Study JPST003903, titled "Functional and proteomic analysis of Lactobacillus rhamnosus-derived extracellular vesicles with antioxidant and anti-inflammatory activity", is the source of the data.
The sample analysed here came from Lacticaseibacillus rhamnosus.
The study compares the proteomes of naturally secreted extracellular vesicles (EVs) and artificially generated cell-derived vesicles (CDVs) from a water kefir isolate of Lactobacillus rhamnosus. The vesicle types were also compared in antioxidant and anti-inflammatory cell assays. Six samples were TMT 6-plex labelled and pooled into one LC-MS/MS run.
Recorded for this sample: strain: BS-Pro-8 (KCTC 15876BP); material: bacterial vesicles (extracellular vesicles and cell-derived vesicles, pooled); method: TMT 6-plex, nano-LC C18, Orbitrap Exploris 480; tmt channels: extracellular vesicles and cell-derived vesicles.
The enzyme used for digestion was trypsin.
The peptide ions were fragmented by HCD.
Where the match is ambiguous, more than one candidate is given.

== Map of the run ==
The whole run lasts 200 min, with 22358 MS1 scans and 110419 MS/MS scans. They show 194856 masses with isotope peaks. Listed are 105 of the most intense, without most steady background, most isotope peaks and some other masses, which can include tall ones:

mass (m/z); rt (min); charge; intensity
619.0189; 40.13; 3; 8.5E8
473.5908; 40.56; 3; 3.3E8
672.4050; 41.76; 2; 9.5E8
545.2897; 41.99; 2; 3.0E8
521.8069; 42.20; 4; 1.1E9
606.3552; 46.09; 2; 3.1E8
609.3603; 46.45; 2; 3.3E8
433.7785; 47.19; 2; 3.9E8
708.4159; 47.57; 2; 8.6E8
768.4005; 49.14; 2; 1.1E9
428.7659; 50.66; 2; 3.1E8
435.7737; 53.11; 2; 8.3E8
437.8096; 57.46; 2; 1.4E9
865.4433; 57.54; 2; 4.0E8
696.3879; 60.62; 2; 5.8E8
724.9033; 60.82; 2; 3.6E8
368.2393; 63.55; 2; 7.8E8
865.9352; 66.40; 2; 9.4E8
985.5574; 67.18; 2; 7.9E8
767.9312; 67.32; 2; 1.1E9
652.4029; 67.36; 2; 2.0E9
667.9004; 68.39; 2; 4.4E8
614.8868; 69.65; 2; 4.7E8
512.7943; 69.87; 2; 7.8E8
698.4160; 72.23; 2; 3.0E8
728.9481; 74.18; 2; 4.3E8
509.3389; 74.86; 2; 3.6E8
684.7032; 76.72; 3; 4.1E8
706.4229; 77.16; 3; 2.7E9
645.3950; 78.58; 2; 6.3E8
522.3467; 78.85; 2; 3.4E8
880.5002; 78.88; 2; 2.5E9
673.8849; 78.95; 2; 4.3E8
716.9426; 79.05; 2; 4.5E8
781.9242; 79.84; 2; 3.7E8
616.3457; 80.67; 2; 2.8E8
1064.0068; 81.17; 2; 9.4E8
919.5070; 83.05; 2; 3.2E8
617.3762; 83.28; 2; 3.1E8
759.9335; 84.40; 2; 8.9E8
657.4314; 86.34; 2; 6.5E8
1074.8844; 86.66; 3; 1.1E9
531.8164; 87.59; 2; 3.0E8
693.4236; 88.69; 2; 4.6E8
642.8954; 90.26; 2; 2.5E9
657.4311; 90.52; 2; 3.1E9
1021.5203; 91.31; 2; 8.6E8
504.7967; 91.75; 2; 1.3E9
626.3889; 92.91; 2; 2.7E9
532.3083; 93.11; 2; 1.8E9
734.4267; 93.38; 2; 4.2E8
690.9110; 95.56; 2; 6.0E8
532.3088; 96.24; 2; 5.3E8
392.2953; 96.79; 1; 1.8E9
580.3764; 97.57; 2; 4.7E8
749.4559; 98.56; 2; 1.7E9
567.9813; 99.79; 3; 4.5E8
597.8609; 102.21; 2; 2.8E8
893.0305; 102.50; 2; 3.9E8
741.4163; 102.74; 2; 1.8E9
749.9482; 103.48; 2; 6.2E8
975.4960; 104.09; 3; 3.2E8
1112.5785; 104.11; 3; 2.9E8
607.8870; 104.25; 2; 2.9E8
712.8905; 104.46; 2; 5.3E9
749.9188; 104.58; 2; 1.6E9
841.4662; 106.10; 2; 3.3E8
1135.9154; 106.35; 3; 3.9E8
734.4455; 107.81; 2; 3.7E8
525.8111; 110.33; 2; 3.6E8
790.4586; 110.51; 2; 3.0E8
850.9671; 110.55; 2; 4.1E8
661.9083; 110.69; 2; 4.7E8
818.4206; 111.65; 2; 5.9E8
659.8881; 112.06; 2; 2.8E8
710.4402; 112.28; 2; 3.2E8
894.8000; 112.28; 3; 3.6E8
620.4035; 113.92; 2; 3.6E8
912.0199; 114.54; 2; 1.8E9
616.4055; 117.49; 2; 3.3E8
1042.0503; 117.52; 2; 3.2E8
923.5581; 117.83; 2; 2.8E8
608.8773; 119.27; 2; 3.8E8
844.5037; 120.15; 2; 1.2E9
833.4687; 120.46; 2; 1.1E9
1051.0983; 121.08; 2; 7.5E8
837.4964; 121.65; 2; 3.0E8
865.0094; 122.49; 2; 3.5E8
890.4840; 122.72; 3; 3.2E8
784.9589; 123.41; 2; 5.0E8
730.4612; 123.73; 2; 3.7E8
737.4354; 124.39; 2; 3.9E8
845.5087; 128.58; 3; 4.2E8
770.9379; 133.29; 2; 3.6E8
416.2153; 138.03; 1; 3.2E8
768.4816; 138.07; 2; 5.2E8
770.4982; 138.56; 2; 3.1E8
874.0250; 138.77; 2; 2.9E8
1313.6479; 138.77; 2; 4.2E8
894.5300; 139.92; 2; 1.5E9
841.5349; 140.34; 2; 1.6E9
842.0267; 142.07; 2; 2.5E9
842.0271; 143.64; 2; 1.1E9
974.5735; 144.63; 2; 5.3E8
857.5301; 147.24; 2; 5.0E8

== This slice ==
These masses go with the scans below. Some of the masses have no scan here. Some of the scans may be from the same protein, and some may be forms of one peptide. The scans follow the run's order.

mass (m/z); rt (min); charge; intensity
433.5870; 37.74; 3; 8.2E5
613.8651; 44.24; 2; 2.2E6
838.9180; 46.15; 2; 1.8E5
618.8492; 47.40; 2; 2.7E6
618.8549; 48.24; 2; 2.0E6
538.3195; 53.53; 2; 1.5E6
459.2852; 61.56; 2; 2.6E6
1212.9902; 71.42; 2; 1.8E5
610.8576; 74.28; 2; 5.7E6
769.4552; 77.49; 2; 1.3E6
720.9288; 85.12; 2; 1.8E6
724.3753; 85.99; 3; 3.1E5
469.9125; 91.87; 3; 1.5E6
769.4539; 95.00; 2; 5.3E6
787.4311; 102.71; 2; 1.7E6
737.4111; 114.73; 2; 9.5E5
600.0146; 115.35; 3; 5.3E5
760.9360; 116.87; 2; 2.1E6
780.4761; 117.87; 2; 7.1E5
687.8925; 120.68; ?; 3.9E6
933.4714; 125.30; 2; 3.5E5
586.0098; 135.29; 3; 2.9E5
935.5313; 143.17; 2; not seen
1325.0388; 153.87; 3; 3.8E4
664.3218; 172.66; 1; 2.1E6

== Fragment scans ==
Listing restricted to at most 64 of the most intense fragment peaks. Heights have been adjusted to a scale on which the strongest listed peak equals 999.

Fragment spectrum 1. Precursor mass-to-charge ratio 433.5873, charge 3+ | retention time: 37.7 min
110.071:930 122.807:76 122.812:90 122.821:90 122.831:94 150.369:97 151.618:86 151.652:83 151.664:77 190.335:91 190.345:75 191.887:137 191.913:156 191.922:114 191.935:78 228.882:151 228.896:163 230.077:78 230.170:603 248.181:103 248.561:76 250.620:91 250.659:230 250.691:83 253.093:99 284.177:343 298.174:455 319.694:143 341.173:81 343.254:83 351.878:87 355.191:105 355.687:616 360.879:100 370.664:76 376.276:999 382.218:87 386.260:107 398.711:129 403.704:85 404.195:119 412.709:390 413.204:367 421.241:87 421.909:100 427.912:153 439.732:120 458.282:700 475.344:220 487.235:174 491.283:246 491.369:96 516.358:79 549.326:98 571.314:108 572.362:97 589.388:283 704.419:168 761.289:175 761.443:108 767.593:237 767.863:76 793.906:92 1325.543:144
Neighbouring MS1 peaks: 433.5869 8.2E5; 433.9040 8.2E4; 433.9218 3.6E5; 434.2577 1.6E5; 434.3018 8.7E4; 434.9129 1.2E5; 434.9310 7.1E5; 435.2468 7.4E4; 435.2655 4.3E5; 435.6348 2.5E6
Best candidate: (+229.16)-LDHDNVK(+229.16)
Chance of being right: 0.99
From: GNAT family N-acetyltransferase (E6L36_08560, A0A508Z031)
Ions assigned:
- 110.071: immonium H
- 230.077: int(DN)
- 230.170: whole tag
- 253.093: int(DH)
- 298.174: b3++
- 343.254: b1+
- 355.687: b4++
- 376.276: y1+
- 403.704: b5-H2O++
- 404.195: b5-NH3++
- 412.709: b5++
- 421.241: y5++
- 427.912: precursor-NH3+++
- 458.282: b2+
- 475.344: y2+
- 572.362: y3-NH3+
- 589.388: y3+
- 704.419: y4+

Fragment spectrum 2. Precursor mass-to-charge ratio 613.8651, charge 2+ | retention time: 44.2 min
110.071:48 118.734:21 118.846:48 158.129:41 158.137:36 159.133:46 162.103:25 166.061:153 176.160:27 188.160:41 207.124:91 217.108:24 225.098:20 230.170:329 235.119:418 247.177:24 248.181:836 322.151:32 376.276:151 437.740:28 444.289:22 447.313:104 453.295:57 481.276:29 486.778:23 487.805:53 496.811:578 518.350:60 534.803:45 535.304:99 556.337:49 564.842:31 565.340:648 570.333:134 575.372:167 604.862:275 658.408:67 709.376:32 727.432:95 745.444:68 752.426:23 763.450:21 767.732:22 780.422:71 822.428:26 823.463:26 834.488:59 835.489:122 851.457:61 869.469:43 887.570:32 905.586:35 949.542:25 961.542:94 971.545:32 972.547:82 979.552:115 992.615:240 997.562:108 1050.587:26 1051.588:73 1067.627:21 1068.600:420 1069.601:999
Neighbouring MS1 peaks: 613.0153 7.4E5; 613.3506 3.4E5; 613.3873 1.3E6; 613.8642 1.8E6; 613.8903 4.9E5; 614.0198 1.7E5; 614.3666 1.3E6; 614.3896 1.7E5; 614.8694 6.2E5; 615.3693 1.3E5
Best candidate: no reliable match

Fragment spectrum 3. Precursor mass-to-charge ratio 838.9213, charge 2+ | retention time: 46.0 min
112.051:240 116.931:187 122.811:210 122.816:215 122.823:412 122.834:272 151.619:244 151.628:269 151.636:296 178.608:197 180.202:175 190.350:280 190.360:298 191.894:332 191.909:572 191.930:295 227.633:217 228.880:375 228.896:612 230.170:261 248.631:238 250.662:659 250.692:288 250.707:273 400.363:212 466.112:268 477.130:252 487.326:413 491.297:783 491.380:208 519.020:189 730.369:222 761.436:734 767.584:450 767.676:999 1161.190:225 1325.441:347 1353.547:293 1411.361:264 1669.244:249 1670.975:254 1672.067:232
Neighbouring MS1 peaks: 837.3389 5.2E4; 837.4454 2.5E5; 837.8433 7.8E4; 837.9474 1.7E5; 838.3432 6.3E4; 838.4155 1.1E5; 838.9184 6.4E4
Best candidate: no confident match

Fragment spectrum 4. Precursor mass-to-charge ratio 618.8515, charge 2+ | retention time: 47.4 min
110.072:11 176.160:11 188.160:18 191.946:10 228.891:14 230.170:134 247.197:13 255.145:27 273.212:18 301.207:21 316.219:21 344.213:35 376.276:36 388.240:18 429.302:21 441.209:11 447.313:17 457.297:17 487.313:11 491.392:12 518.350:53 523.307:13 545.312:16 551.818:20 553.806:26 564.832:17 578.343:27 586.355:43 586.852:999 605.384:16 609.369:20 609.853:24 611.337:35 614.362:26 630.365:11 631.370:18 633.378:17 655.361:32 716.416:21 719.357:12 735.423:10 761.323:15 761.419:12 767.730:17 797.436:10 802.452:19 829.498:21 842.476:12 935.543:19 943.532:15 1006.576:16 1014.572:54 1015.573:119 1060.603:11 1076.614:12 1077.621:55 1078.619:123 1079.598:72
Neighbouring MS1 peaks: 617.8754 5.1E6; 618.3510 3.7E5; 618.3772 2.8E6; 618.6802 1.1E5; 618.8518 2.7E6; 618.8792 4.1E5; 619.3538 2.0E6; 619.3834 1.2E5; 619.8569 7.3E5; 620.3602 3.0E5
Best candidate: (+229.16)-NLM(+15.99)DAAK(+229.16)
Chance of being right: 0.90
From: ABC transporter permease (BWR10_00360, A0A2A5L2G2)
Ions assigned:
- 230.170: whole tag
- 316.219: a1+
- 344.213: b1+
- 376.276: y1+
- 429.302: a2+
- 447.313: y2+
- 457.297: b2+
- 518.350: y3+
- 586.852: precursor-CH4SO++
- 609.853: precursor-H2O++
- 633.378: y4+
- 655.361: b4-CH4SO+
- 716.416: y5-CH4SO+
- 719.357: b4+
- 797.436: b6-CH4SO+
- 829.498: y6-CH4SO+

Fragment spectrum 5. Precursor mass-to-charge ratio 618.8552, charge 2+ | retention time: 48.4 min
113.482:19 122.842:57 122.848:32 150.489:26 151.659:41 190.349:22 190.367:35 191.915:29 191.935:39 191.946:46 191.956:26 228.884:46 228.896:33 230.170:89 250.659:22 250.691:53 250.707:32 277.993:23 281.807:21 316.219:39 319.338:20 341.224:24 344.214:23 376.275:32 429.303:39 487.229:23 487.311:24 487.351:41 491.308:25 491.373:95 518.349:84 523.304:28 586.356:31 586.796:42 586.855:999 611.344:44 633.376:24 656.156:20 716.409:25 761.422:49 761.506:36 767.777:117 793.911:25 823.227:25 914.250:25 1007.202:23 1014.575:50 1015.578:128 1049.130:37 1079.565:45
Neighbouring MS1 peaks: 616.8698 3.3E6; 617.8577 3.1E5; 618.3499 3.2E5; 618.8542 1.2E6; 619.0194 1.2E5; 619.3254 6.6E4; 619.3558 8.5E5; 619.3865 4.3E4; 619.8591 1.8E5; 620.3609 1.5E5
The same precursor as scan 4. Recurring here: scan 4's b1+, y1+, y3+ and y4+.
Best candidate: (+229.16)-NLM(+15.99)DAAK(+229.16)
Chance of being right: 0.90
From: ABC transporter permease (BWR10_00360, A0A2A5L2G2)
Ions assigned:
- 230.170: whole tag
- 316.219: a1+
- 344.214: b1+
- 376.275: y1+
- 429.303: a2+
- 518.349: y3+
- 586.855: precursor-CH4SO++
- 633.376: y4+
- 716.409: y5-CH4SO+

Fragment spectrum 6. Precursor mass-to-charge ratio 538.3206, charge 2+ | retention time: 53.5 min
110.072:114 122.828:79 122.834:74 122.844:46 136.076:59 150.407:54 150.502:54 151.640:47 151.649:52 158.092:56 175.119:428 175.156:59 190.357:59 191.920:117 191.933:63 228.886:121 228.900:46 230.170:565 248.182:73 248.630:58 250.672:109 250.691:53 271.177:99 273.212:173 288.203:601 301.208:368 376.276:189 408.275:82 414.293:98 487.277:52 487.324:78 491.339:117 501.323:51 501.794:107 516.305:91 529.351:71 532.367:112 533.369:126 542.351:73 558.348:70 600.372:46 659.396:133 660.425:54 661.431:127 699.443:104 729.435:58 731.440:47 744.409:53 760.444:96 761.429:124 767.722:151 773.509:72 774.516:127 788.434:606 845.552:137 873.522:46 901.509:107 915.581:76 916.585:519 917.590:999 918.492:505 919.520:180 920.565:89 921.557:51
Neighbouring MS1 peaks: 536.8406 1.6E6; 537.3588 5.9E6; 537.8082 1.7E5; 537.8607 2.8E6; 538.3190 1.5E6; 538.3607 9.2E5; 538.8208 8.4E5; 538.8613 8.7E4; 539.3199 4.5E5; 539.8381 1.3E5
Best candidate: (+229.16)-GTLGTEIR
Chance of being right: 0.75
Other candidates: other [0.25]
From: Bacterial archaeo-eukaryotic release factor family 6 domain-containing protein (CYJ91_05445, A0AAP8J1E3), if the peptide is right
Ions assigned:
- 158.092: y1-NH3+
- 175.119: y1+
- 230.170: whole tag
- 271.177: y2-NH3+
- 288.203: y2+
- 501.323: b3+
- 558.348: b4+
- 659.396: b5+
- 760.444: a6+
- 788.434: b6+

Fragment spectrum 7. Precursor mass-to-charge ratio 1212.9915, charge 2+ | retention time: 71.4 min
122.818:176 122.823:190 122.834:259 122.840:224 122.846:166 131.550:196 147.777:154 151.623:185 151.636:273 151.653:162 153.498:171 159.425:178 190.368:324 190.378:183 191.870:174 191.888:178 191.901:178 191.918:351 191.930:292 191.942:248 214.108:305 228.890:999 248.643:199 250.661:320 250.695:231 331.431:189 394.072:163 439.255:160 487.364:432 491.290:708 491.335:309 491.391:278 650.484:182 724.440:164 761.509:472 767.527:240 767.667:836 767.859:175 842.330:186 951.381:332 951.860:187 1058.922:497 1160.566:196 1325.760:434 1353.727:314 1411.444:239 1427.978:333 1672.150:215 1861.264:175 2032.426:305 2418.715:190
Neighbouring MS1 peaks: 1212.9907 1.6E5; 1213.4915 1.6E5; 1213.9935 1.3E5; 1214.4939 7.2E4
Best candidate: unassigned

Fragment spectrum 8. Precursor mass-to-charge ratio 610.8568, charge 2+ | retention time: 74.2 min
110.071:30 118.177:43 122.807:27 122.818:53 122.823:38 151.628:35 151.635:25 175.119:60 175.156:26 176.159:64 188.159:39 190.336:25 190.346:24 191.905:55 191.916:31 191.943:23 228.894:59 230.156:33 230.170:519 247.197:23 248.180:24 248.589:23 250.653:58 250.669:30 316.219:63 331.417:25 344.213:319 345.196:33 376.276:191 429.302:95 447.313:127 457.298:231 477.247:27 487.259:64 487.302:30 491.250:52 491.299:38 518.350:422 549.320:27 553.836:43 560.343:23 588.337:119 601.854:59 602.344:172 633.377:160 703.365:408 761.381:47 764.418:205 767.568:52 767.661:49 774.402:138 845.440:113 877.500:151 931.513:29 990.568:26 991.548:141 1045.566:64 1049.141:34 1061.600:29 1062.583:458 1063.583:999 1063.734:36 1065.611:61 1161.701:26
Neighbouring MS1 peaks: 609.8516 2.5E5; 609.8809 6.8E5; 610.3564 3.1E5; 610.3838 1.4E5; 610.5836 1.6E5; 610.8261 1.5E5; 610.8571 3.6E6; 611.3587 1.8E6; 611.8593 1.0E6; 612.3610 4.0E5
Compared with scan 4, this peptide measures about 15.99 Da lighter. Shared peaks include that scan's b1+, b2+, y1+, y2+, y3+ and y4+. Moved by the same mass: that scan's b4+ to 703.365.
Best candidate: (+229.16)-NLMDAAK(+229.16)
Chance of being right: 0.99
From: ABC transporter permease (BWR10_00360, A0A2A5L2G2)
Ions assigned:
- 230.170: whole tag
- 316.219: a1+
- 344.213: b1+
- 376.276: y1+
- 429.302: a2+
- 447.313: y2+
- 457.298: b2+
- 518.350: y3+
- 560.343: a3+
- 588.337: b3+
- 601.854: precursor-H2O++
- 602.344: precursor-NH3++
- 633.377: y4+
- 703.365: b4+
- 764.418: y5+
- 774.402: b5+
- 845.440: b6+
- 877.500: y6+

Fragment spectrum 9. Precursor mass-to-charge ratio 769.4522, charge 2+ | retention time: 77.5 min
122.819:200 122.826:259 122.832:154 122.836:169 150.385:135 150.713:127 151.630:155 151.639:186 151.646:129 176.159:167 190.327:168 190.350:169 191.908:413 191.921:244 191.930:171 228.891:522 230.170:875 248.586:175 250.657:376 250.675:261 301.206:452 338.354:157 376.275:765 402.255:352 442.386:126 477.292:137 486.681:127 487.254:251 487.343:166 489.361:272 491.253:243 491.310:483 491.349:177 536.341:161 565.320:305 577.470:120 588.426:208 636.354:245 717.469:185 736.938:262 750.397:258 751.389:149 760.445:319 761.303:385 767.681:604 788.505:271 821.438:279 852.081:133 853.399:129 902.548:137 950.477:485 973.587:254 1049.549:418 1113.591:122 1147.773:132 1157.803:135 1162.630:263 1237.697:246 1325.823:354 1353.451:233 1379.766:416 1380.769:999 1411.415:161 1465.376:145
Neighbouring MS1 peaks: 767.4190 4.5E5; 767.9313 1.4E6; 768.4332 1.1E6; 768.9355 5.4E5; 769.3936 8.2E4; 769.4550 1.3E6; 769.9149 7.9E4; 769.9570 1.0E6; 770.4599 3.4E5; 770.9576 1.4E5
Best candidate: (+229.16)-ATYANAEVIK(+229.16)
Chance of being right: 0.99
From: Class I SAM-dependent methyltransferase (CYJ91_07515, A0A249DGZ5)
Ions assigned:
- 230.170: whole tag
- 301.206: b1+
- 376.275: y1+
- 402.255: b2+
- 489.361: y2+
- 565.320: b3+
- 588.426: y3+
- 636.354: b4+
- 717.469: y4+
- 750.397: b5+
- 760.445: precursor-H2O++
- 788.505: y5+
- 821.438: b6+
- 902.548: y6+
- 950.477: b7+
- 973.587: y7+
- 1049.549: b8+
- 1162.630: b9+
- 1237.697: y9+

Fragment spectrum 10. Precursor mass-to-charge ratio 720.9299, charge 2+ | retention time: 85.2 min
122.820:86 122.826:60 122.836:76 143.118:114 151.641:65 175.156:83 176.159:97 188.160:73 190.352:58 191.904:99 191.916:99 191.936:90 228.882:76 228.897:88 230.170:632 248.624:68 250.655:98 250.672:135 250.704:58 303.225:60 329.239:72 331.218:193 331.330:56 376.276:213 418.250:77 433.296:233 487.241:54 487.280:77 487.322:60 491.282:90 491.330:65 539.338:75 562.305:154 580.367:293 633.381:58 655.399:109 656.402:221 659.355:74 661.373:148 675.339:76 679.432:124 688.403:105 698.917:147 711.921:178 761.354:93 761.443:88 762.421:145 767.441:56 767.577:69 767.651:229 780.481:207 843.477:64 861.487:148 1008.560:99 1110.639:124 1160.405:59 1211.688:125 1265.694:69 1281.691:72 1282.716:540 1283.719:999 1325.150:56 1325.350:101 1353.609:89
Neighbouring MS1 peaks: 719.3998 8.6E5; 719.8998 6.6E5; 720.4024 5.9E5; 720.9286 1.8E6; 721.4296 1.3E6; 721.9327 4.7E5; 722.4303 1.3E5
Best candidate: (+229.16)-TSGSVTVFGK(+229.16)
Chance of being right: 0.99
From: ABC transporter ATP-binding protein (CYJ91_13925, A0AAP8IZ49)
Ions assigned:
- 230.170: whole tag
- 303.225: a1+
- 331.218: b1+
- 376.276: y1+
- 418.250: b2+
- 433.296: y2+
- 562.305: b4+
- 580.367: y3+
- 633.381: a5+
- 661.373: b5+
- 679.432: y4+
- 711.921: precursor-H2O++
- 762.421: b6+
- 780.481: y5+
- 843.477: b7-H2O+
- 861.487: b7+
- 1008.560: b8+
- 1110.639: y9+

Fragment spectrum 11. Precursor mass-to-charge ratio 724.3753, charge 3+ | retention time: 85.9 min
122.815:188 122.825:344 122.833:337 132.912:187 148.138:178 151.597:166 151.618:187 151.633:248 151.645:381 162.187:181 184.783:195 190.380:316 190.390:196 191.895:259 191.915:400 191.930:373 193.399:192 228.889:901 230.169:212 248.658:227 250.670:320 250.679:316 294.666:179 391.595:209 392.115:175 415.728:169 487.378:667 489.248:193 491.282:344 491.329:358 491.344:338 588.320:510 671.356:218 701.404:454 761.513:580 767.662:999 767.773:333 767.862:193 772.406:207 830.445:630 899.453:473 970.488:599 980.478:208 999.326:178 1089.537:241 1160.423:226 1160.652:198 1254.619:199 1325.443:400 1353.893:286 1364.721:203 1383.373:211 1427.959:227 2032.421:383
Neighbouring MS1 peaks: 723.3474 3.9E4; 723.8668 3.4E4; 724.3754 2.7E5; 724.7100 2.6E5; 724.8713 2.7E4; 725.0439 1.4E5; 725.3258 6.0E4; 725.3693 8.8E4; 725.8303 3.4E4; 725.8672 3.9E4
Best candidate: (+229.16)-DGSVIESGNLAQMQHLSR
Chance of being right: 0.90
From: ABC transporter ATP-binding protein (CYJ91_13925, A0AAP8IZ49)
Ions assigned:
- 230.169: whole tag
- 489.248: b3+
- 588.320: b4+
- 701.404: b5+
- 830.445: b6+
- 899.453: y7+
- 970.488: y8+

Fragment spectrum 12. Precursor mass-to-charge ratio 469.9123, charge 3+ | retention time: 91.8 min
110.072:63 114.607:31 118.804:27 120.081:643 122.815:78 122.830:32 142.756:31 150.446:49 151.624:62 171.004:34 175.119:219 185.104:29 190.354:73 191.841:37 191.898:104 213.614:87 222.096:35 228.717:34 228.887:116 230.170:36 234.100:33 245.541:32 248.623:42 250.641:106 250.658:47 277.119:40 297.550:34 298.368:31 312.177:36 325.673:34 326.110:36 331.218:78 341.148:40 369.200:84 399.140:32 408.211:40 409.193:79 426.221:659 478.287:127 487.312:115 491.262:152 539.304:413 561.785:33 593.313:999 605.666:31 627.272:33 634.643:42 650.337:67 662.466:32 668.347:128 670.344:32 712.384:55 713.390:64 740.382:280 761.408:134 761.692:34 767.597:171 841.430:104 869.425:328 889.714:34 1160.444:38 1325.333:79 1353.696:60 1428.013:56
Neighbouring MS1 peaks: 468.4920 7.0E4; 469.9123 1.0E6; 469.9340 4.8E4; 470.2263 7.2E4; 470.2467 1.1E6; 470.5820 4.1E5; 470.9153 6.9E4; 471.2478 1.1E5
Best candidate: (+229.16)-TFDFELGGHR
Chance of being right: 0.99
From: Class I SAM-dependent methyltransferase (CYJ91_07515, A0A249DGZ5)
Ions assigned:
- 110.072: immonium H
- 120.081: immonium F
- 175.119: y1+
- 185.104: y3++
- 213.614: y4++
- 230.170: whole tag
- 277.119: int(FE)
- 312.177: y2+
- 325.673: y6-H2O++
- 331.218: b1+
- 369.200: y3+
- 408.211: y7++
- 409.193: y4-NH3+
- 426.221: y4+
- 478.287: b2+
- 539.304: y5+
- 593.313: b3+
- 650.337: y6-H2O+
- 668.347: y6+
- 712.384: a4+
- 740.382: b4+
- 841.430: a5+
- 869.425: b5+

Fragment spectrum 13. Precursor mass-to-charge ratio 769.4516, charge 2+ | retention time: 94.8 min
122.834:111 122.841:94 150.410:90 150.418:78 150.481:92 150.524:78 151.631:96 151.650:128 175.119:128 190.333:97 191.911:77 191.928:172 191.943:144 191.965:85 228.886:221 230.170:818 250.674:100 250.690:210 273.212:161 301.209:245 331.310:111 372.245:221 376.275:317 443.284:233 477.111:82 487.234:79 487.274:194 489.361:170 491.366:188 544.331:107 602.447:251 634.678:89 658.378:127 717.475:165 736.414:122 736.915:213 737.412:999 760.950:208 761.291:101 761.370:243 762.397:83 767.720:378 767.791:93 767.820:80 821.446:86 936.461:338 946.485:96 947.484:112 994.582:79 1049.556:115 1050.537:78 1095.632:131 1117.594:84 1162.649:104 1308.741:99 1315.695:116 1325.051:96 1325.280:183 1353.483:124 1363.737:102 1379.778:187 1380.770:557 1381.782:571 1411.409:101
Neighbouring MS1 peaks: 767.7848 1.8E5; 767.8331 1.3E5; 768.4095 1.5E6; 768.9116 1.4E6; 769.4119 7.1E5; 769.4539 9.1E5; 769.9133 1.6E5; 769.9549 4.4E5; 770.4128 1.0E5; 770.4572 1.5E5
The same precursor as scan 9, but 17 min later. The peaks in common include that scan's b1+, b6+, b8+, b9+, y1+, y2+ and y4+.
Best candidate: (+229.16)-ATYANAEVIK(+229.16)
Chance of being right: 0.90
From: Class I SAM-dependent methyltransferase (CYJ91_07515, A0A249DGZ5)
Ions assigned:
- 230.170: whole tag
- 273.212: a1+
- 301.209: b1+
- 376.275: y1+
- 489.361: y2+
- 717.475: y4+
- 760.950: precursor-NH3++
- 821.446: b6+
- 1049.556: b8+
- 1162.649: b9+

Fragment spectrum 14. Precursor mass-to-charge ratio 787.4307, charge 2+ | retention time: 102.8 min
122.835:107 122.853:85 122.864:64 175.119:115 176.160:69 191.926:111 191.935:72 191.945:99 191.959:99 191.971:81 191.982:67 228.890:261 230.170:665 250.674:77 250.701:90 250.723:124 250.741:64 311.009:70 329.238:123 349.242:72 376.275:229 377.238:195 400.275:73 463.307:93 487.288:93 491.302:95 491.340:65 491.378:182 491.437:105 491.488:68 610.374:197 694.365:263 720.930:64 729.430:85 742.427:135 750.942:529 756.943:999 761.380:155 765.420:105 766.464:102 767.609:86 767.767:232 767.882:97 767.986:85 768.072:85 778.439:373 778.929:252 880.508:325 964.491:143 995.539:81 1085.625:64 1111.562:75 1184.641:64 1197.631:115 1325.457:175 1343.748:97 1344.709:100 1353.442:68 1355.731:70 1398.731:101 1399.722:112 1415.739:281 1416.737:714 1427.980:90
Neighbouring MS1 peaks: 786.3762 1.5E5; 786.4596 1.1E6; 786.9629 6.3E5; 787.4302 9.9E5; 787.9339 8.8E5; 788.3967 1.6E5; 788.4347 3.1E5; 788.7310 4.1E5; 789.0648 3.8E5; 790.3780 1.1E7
Best candidate: (+229.16)-FTTDNGVFSK(+229.16)
Chance of being right: 0.90
From: Class I SAM-dependent methyltransferase (CYJ91_07515, A0A249DGZ5)
Ions assigned:
- 230.170: whole tag
- 349.242: a1+
- 376.275: y1+
- 377.238: b1+
- 463.307: y2+
- 610.374: y3+
- 694.365: b4+
- 766.464: y5+
- 880.508: y6+
- 964.491: b7+
- 995.539: y7+
- 1111.562: b8+
- 1197.631: y9+

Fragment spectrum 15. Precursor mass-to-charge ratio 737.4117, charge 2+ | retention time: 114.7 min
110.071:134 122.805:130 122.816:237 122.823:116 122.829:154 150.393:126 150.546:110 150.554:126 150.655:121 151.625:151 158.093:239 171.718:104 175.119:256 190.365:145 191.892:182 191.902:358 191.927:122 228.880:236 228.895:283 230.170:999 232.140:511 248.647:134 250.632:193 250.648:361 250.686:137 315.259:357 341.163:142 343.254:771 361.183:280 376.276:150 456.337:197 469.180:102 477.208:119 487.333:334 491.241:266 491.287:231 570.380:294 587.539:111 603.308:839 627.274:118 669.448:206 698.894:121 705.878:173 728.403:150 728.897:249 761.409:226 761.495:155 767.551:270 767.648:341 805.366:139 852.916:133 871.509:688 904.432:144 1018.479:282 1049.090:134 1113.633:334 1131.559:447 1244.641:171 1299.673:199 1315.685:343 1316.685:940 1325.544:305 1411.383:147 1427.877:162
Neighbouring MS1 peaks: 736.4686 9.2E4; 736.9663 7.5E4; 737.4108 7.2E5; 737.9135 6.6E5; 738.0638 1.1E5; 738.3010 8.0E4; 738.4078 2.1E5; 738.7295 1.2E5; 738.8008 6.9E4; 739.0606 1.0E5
Best candidate: (+229.16)-LINVSDLEEGR
Chance of being right: 0.99
From: DNA polymerase III subunit alpha (CYJ91_02425, A0AAP8J2Y9)
Ions assigned:
- 158.093: y1-NH3+
- 175.119: y1+
- 230.170: whole tag
- 232.140: y2+
- 315.259: a1+
- 343.254: b1+
- 361.183: y3+
- 456.337: b2+
- 570.380: b3+
- 603.308: y5+
- 669.448: b4+
- 728.403: precursor-H2O++
- 728.897: precursor-NH3++
- 805.366: y7+
- 871.509: b6+
- 904.432: y8+
- 1018.479: y9+
- 1113.633: b8+
- 1131.559: y10+

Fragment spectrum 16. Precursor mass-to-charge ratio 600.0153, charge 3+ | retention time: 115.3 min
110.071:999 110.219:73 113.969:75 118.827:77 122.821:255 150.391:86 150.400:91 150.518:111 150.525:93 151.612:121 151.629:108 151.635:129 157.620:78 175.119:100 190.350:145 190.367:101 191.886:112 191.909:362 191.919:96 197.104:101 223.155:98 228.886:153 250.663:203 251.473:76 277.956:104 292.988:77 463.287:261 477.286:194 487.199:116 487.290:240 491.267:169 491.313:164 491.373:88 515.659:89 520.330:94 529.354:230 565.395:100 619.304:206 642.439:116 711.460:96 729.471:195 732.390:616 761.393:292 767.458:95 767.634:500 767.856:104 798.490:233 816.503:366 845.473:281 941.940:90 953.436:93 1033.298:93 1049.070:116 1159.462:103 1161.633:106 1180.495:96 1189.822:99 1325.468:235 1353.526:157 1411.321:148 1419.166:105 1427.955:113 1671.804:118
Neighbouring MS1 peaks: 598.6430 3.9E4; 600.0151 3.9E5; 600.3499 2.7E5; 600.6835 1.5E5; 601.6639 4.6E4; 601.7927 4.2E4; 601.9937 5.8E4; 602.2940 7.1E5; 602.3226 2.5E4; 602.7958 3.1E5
Best candidate: (+229.16)-SVLLSSHILSEVER
Chance of being right: 0.99
From: ABC transporter ATP-binding protein (CYJ91_13925, A0AAP8IZ49)
Ions assigned:
- 110.071: immonium H
- 175.119: y1+
- 477.286: b7++
- 529.354: b3+
- 619.304: y5+
- 642.439: b4+
- 711.460: b5-H2O+
- 729.471: b5+
- 732.390: y6+
- 798.490: b6-H2O+
- 816.503: b6+
- 845.473: y7+

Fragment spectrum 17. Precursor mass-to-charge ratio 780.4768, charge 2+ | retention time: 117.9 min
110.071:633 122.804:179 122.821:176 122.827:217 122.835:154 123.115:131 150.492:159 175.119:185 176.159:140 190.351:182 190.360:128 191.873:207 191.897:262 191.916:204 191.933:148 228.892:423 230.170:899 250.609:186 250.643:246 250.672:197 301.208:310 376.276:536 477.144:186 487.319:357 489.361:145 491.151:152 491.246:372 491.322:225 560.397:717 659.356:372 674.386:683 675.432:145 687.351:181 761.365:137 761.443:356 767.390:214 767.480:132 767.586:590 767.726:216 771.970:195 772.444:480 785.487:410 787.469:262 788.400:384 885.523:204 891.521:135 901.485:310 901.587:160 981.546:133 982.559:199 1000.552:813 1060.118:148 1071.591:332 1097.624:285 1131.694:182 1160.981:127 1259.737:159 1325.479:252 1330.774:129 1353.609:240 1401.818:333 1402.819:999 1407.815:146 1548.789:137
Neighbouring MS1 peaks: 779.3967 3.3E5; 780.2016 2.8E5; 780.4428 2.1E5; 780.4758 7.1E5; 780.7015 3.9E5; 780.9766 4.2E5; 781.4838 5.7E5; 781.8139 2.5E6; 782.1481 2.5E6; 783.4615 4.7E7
Best candidate: (+229.16)-AQTELIDALK(+229.16)
Chance of being right: 0.99
From: DNA polymerase III subunit alpha (CYJ91_02425, A0AAP8J2Y9)
Ions assigned:
- 230.170: whole tag
- 301.208: b1+
- 376.276: y1+
- 489.361: y2+
- 560.397: y3+
- 659.356: b4+
- 675.432: y4+
- 771.970: precursor-NH3++
- 772.444: b5+
- 885.523: b6+
- 901.587: y6+
- 1000.552: b7+
- 1071.591: b8+
- 1131.694: y8+
- 1259.737: y9+

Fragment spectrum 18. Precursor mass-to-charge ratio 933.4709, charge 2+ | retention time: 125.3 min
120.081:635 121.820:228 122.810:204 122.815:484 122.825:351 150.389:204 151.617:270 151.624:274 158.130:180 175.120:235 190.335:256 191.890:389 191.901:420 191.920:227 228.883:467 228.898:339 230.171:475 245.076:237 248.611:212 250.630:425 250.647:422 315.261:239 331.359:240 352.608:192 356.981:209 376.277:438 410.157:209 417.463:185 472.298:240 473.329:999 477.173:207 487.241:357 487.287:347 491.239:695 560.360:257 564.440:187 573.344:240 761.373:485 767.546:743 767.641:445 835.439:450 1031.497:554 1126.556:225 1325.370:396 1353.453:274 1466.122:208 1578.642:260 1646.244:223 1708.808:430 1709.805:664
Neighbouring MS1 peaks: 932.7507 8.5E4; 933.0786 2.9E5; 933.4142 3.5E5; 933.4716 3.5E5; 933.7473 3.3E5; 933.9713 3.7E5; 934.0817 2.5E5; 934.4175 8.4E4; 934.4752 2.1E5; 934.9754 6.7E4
Best candidate: (+229.16)-LETFDYQAPSFYR
Chance of being right: 0.70
Other candidates: other [0.30]
From: GNAT family N-acetyltransferase (E6L36_08560, A0A508Z031), if the peptide is right
Ions assigned:
- 120.081: immonium F
- 175.120: y1+
- 230.171: whole tag
- 315.261: a1+
- 472.298: b2+
- 573.344: b3+
- 835.439: b5+
- 1031.497: y8+
- 1126.556: b7+

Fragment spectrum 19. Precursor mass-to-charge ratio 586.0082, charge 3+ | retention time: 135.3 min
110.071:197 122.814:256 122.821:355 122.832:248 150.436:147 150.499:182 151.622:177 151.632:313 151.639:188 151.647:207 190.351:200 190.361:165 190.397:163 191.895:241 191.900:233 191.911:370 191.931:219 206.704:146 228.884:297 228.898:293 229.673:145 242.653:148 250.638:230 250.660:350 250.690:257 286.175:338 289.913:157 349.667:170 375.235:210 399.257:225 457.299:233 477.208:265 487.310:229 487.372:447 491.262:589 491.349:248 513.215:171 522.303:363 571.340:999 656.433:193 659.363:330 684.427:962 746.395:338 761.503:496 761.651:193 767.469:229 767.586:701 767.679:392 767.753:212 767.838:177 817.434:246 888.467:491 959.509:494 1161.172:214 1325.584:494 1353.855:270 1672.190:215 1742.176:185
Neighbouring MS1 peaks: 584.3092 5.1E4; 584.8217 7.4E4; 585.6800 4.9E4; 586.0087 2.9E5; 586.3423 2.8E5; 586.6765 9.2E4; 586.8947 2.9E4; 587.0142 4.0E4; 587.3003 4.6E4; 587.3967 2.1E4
Best candidate: (+229.16)-NLNILAAASHFVTR
Chance of being right: 0.99
From: DNA polymerase III subunit alpha (CYJ91_02425, A0AAP8J2Y9)
Ions assigned:
- 110.071: immonium H
- 375.235: y3+
- 457.299: b2+
- 522.303: y4+
- 571.340: b3+
- 656.433: a4+
- 659.363: y5+
- 684.427: b4+
- 746.395: y6+
- 817.434: y7+
- 888.467: y8+
- 959.509: y9+

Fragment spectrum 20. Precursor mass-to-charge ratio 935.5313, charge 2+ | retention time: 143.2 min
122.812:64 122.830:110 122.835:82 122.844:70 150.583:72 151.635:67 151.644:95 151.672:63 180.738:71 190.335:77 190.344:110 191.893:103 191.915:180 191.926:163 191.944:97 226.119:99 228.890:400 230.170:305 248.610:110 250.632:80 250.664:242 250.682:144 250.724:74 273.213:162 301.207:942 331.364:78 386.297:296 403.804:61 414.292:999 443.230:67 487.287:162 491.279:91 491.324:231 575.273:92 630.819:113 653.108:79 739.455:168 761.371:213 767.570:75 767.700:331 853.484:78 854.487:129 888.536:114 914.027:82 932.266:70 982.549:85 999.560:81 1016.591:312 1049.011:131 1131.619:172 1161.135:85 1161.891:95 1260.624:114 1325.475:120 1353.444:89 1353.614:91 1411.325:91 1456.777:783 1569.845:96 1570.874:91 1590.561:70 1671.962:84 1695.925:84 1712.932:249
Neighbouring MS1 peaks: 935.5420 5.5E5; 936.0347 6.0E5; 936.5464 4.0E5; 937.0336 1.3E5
Best candidate: (+229.16)-AIPLDDQPTLALFAR
Chance of being right: 0.75
Other candidates: other [0.25]
From: DNA polymerase III subunit alpha (CYJ91_02425, A0AAP8J2Y9), if the peptide is right
Ions assigned:
- 226.119: int(QP)
- 230.170: whole tag
- 273.213: a1+
- 301.207: b1+
- 386.297: a2+
- 414.292: b2+
- 739.455: b5+
- 854.487: b6+
- 888.536: y8+
- 982.549: b7+
- 999.560: y9-NH3+
- 1016.591: y9+
- 1131.619: y10+
- 1456.777: y13+
- 1569.845: y14+

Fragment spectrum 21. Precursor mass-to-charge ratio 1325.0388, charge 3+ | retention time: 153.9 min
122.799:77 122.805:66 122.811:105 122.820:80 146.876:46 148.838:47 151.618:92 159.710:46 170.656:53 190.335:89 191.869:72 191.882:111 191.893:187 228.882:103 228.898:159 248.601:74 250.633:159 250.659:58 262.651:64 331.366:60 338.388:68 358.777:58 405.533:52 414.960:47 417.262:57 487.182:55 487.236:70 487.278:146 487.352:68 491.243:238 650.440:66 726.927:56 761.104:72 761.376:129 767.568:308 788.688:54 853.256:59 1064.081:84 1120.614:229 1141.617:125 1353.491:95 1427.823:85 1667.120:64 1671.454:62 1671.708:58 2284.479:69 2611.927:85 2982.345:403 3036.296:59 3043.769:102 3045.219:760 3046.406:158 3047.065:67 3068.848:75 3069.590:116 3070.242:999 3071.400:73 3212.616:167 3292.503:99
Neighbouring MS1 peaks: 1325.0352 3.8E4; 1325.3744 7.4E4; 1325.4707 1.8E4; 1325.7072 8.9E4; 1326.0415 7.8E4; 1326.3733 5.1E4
Best candidate: unknown

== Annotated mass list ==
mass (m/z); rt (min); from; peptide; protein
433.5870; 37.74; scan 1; (+229.16)-LDHDNVK(+229.16); GNAT family N-acetyltransferase (A0A508Z031)
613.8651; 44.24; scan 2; not assigned; -
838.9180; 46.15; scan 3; not assigned; -
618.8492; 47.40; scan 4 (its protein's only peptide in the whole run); (+229.16)-NLM(+15.99)DAAK(+229.16); ABC transporter permease (A0A2A5L2G2) (rests on one peptide)
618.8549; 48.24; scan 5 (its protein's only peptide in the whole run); (+229.16)-NLM(+15.99)DAAK(+229.16); ABC transporter permease (A0A2A5L2G2) (rests on one peptide)
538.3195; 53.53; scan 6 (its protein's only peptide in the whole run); (+229.16)-GTLGTEIR (uncertain); Bacterial archaeo-eukaryotic release factor family 6 domain-containing protein (A0AAP8J1E3), if the peptide is right (rests on one peptide)
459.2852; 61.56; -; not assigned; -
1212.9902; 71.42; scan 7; not assigned; -
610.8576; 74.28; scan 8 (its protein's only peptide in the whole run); (+229.16)-NLMDAAK(+229.16); ABC transporter permease (A0A2A5L2G2) (rests on one peptide)
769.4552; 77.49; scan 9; (+229.16)-ATYANAEVIK(+229.16); Class I SAM-dependent methyltransferase (A0A249DGZ5)
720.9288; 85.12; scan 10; (+229.16)-TSGSVTVFGK(+229.16); ABC transporter ATP-binding protein (A0AAP8IZ49)
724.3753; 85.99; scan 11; (+229.16)-DGSVIESGNLAQMQHLSR; ABC transporter ATP-binding protein (A0AAP8IZ49)
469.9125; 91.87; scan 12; (+229.16)-TFDFELGGHR; Class I SAM-dependent methyltransferase (A0A249DGZ5)
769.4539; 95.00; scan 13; (+229.16)-ATYANAEVIK(+229.16); Class I SAM-dependent methyltransferase (A0A249DGZ5)
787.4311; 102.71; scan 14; (+229.16)-FTTDNGVFSK(+229.16); Class I SAM-dependent methyltransferase (A0A249DGZ5)
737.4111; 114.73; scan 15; (+229.16)-LINVSDLEEGR; DNA polymerase III subunit alpha (A0AAP8J2Y9)
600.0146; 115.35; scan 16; (+229.16)-SVLLSSHILSEVER; ABC transporter ATP-binding protein (A0AAP8IZ49)
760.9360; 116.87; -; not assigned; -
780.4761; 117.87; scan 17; (+229.16)-AQTELIDALK(+229.16); DNA polymerase III subunit alpha (A0AAP8J2Y9)
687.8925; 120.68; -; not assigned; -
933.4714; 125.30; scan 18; (+229.16)-LETFDYQAPSFYR (uncertain); GNAT family N-acetyltransferase (A0A508Z031), if the peptide is right
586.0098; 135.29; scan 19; (+229.16)-NLNILAAASHFVTR; DNA polymerase III subunit alpha (A0AAP8J2Y9)
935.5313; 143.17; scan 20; (+229.16)-AIPLDDQPTLALFAR (uncertain); DNA polymerase III subunit alpha (A0AAP8J2Y9), if the peptide is right
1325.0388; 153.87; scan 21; not assigned; -
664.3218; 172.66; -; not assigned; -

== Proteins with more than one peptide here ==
- Scans 9, 12, 13 and 14: 3 peptides of Class I SAM-dependent methyltransferase (CYJ91_07515, A0A249DGZ5). These scans cover residues 17-26, 29-38 and 177-186 of its 198 residues.
- Scans 10, 11 and 16: 3 peptides of ABC transporter ATP-binding protein (CYJ91_13925, A0AAP8IZ49). These scans cover residues 58-67, 183-196 and 206-223 of its 305 residues.
- Scans 15, 17 and 19: 3 peptides of DNA polymerase III subunit alpha (CYJ91_02425, A0AAP8J2Y9). These scans cover residues 532-545, 924-934 and 1073-1082 of its 1098 residues. Scan 20 may belong here too.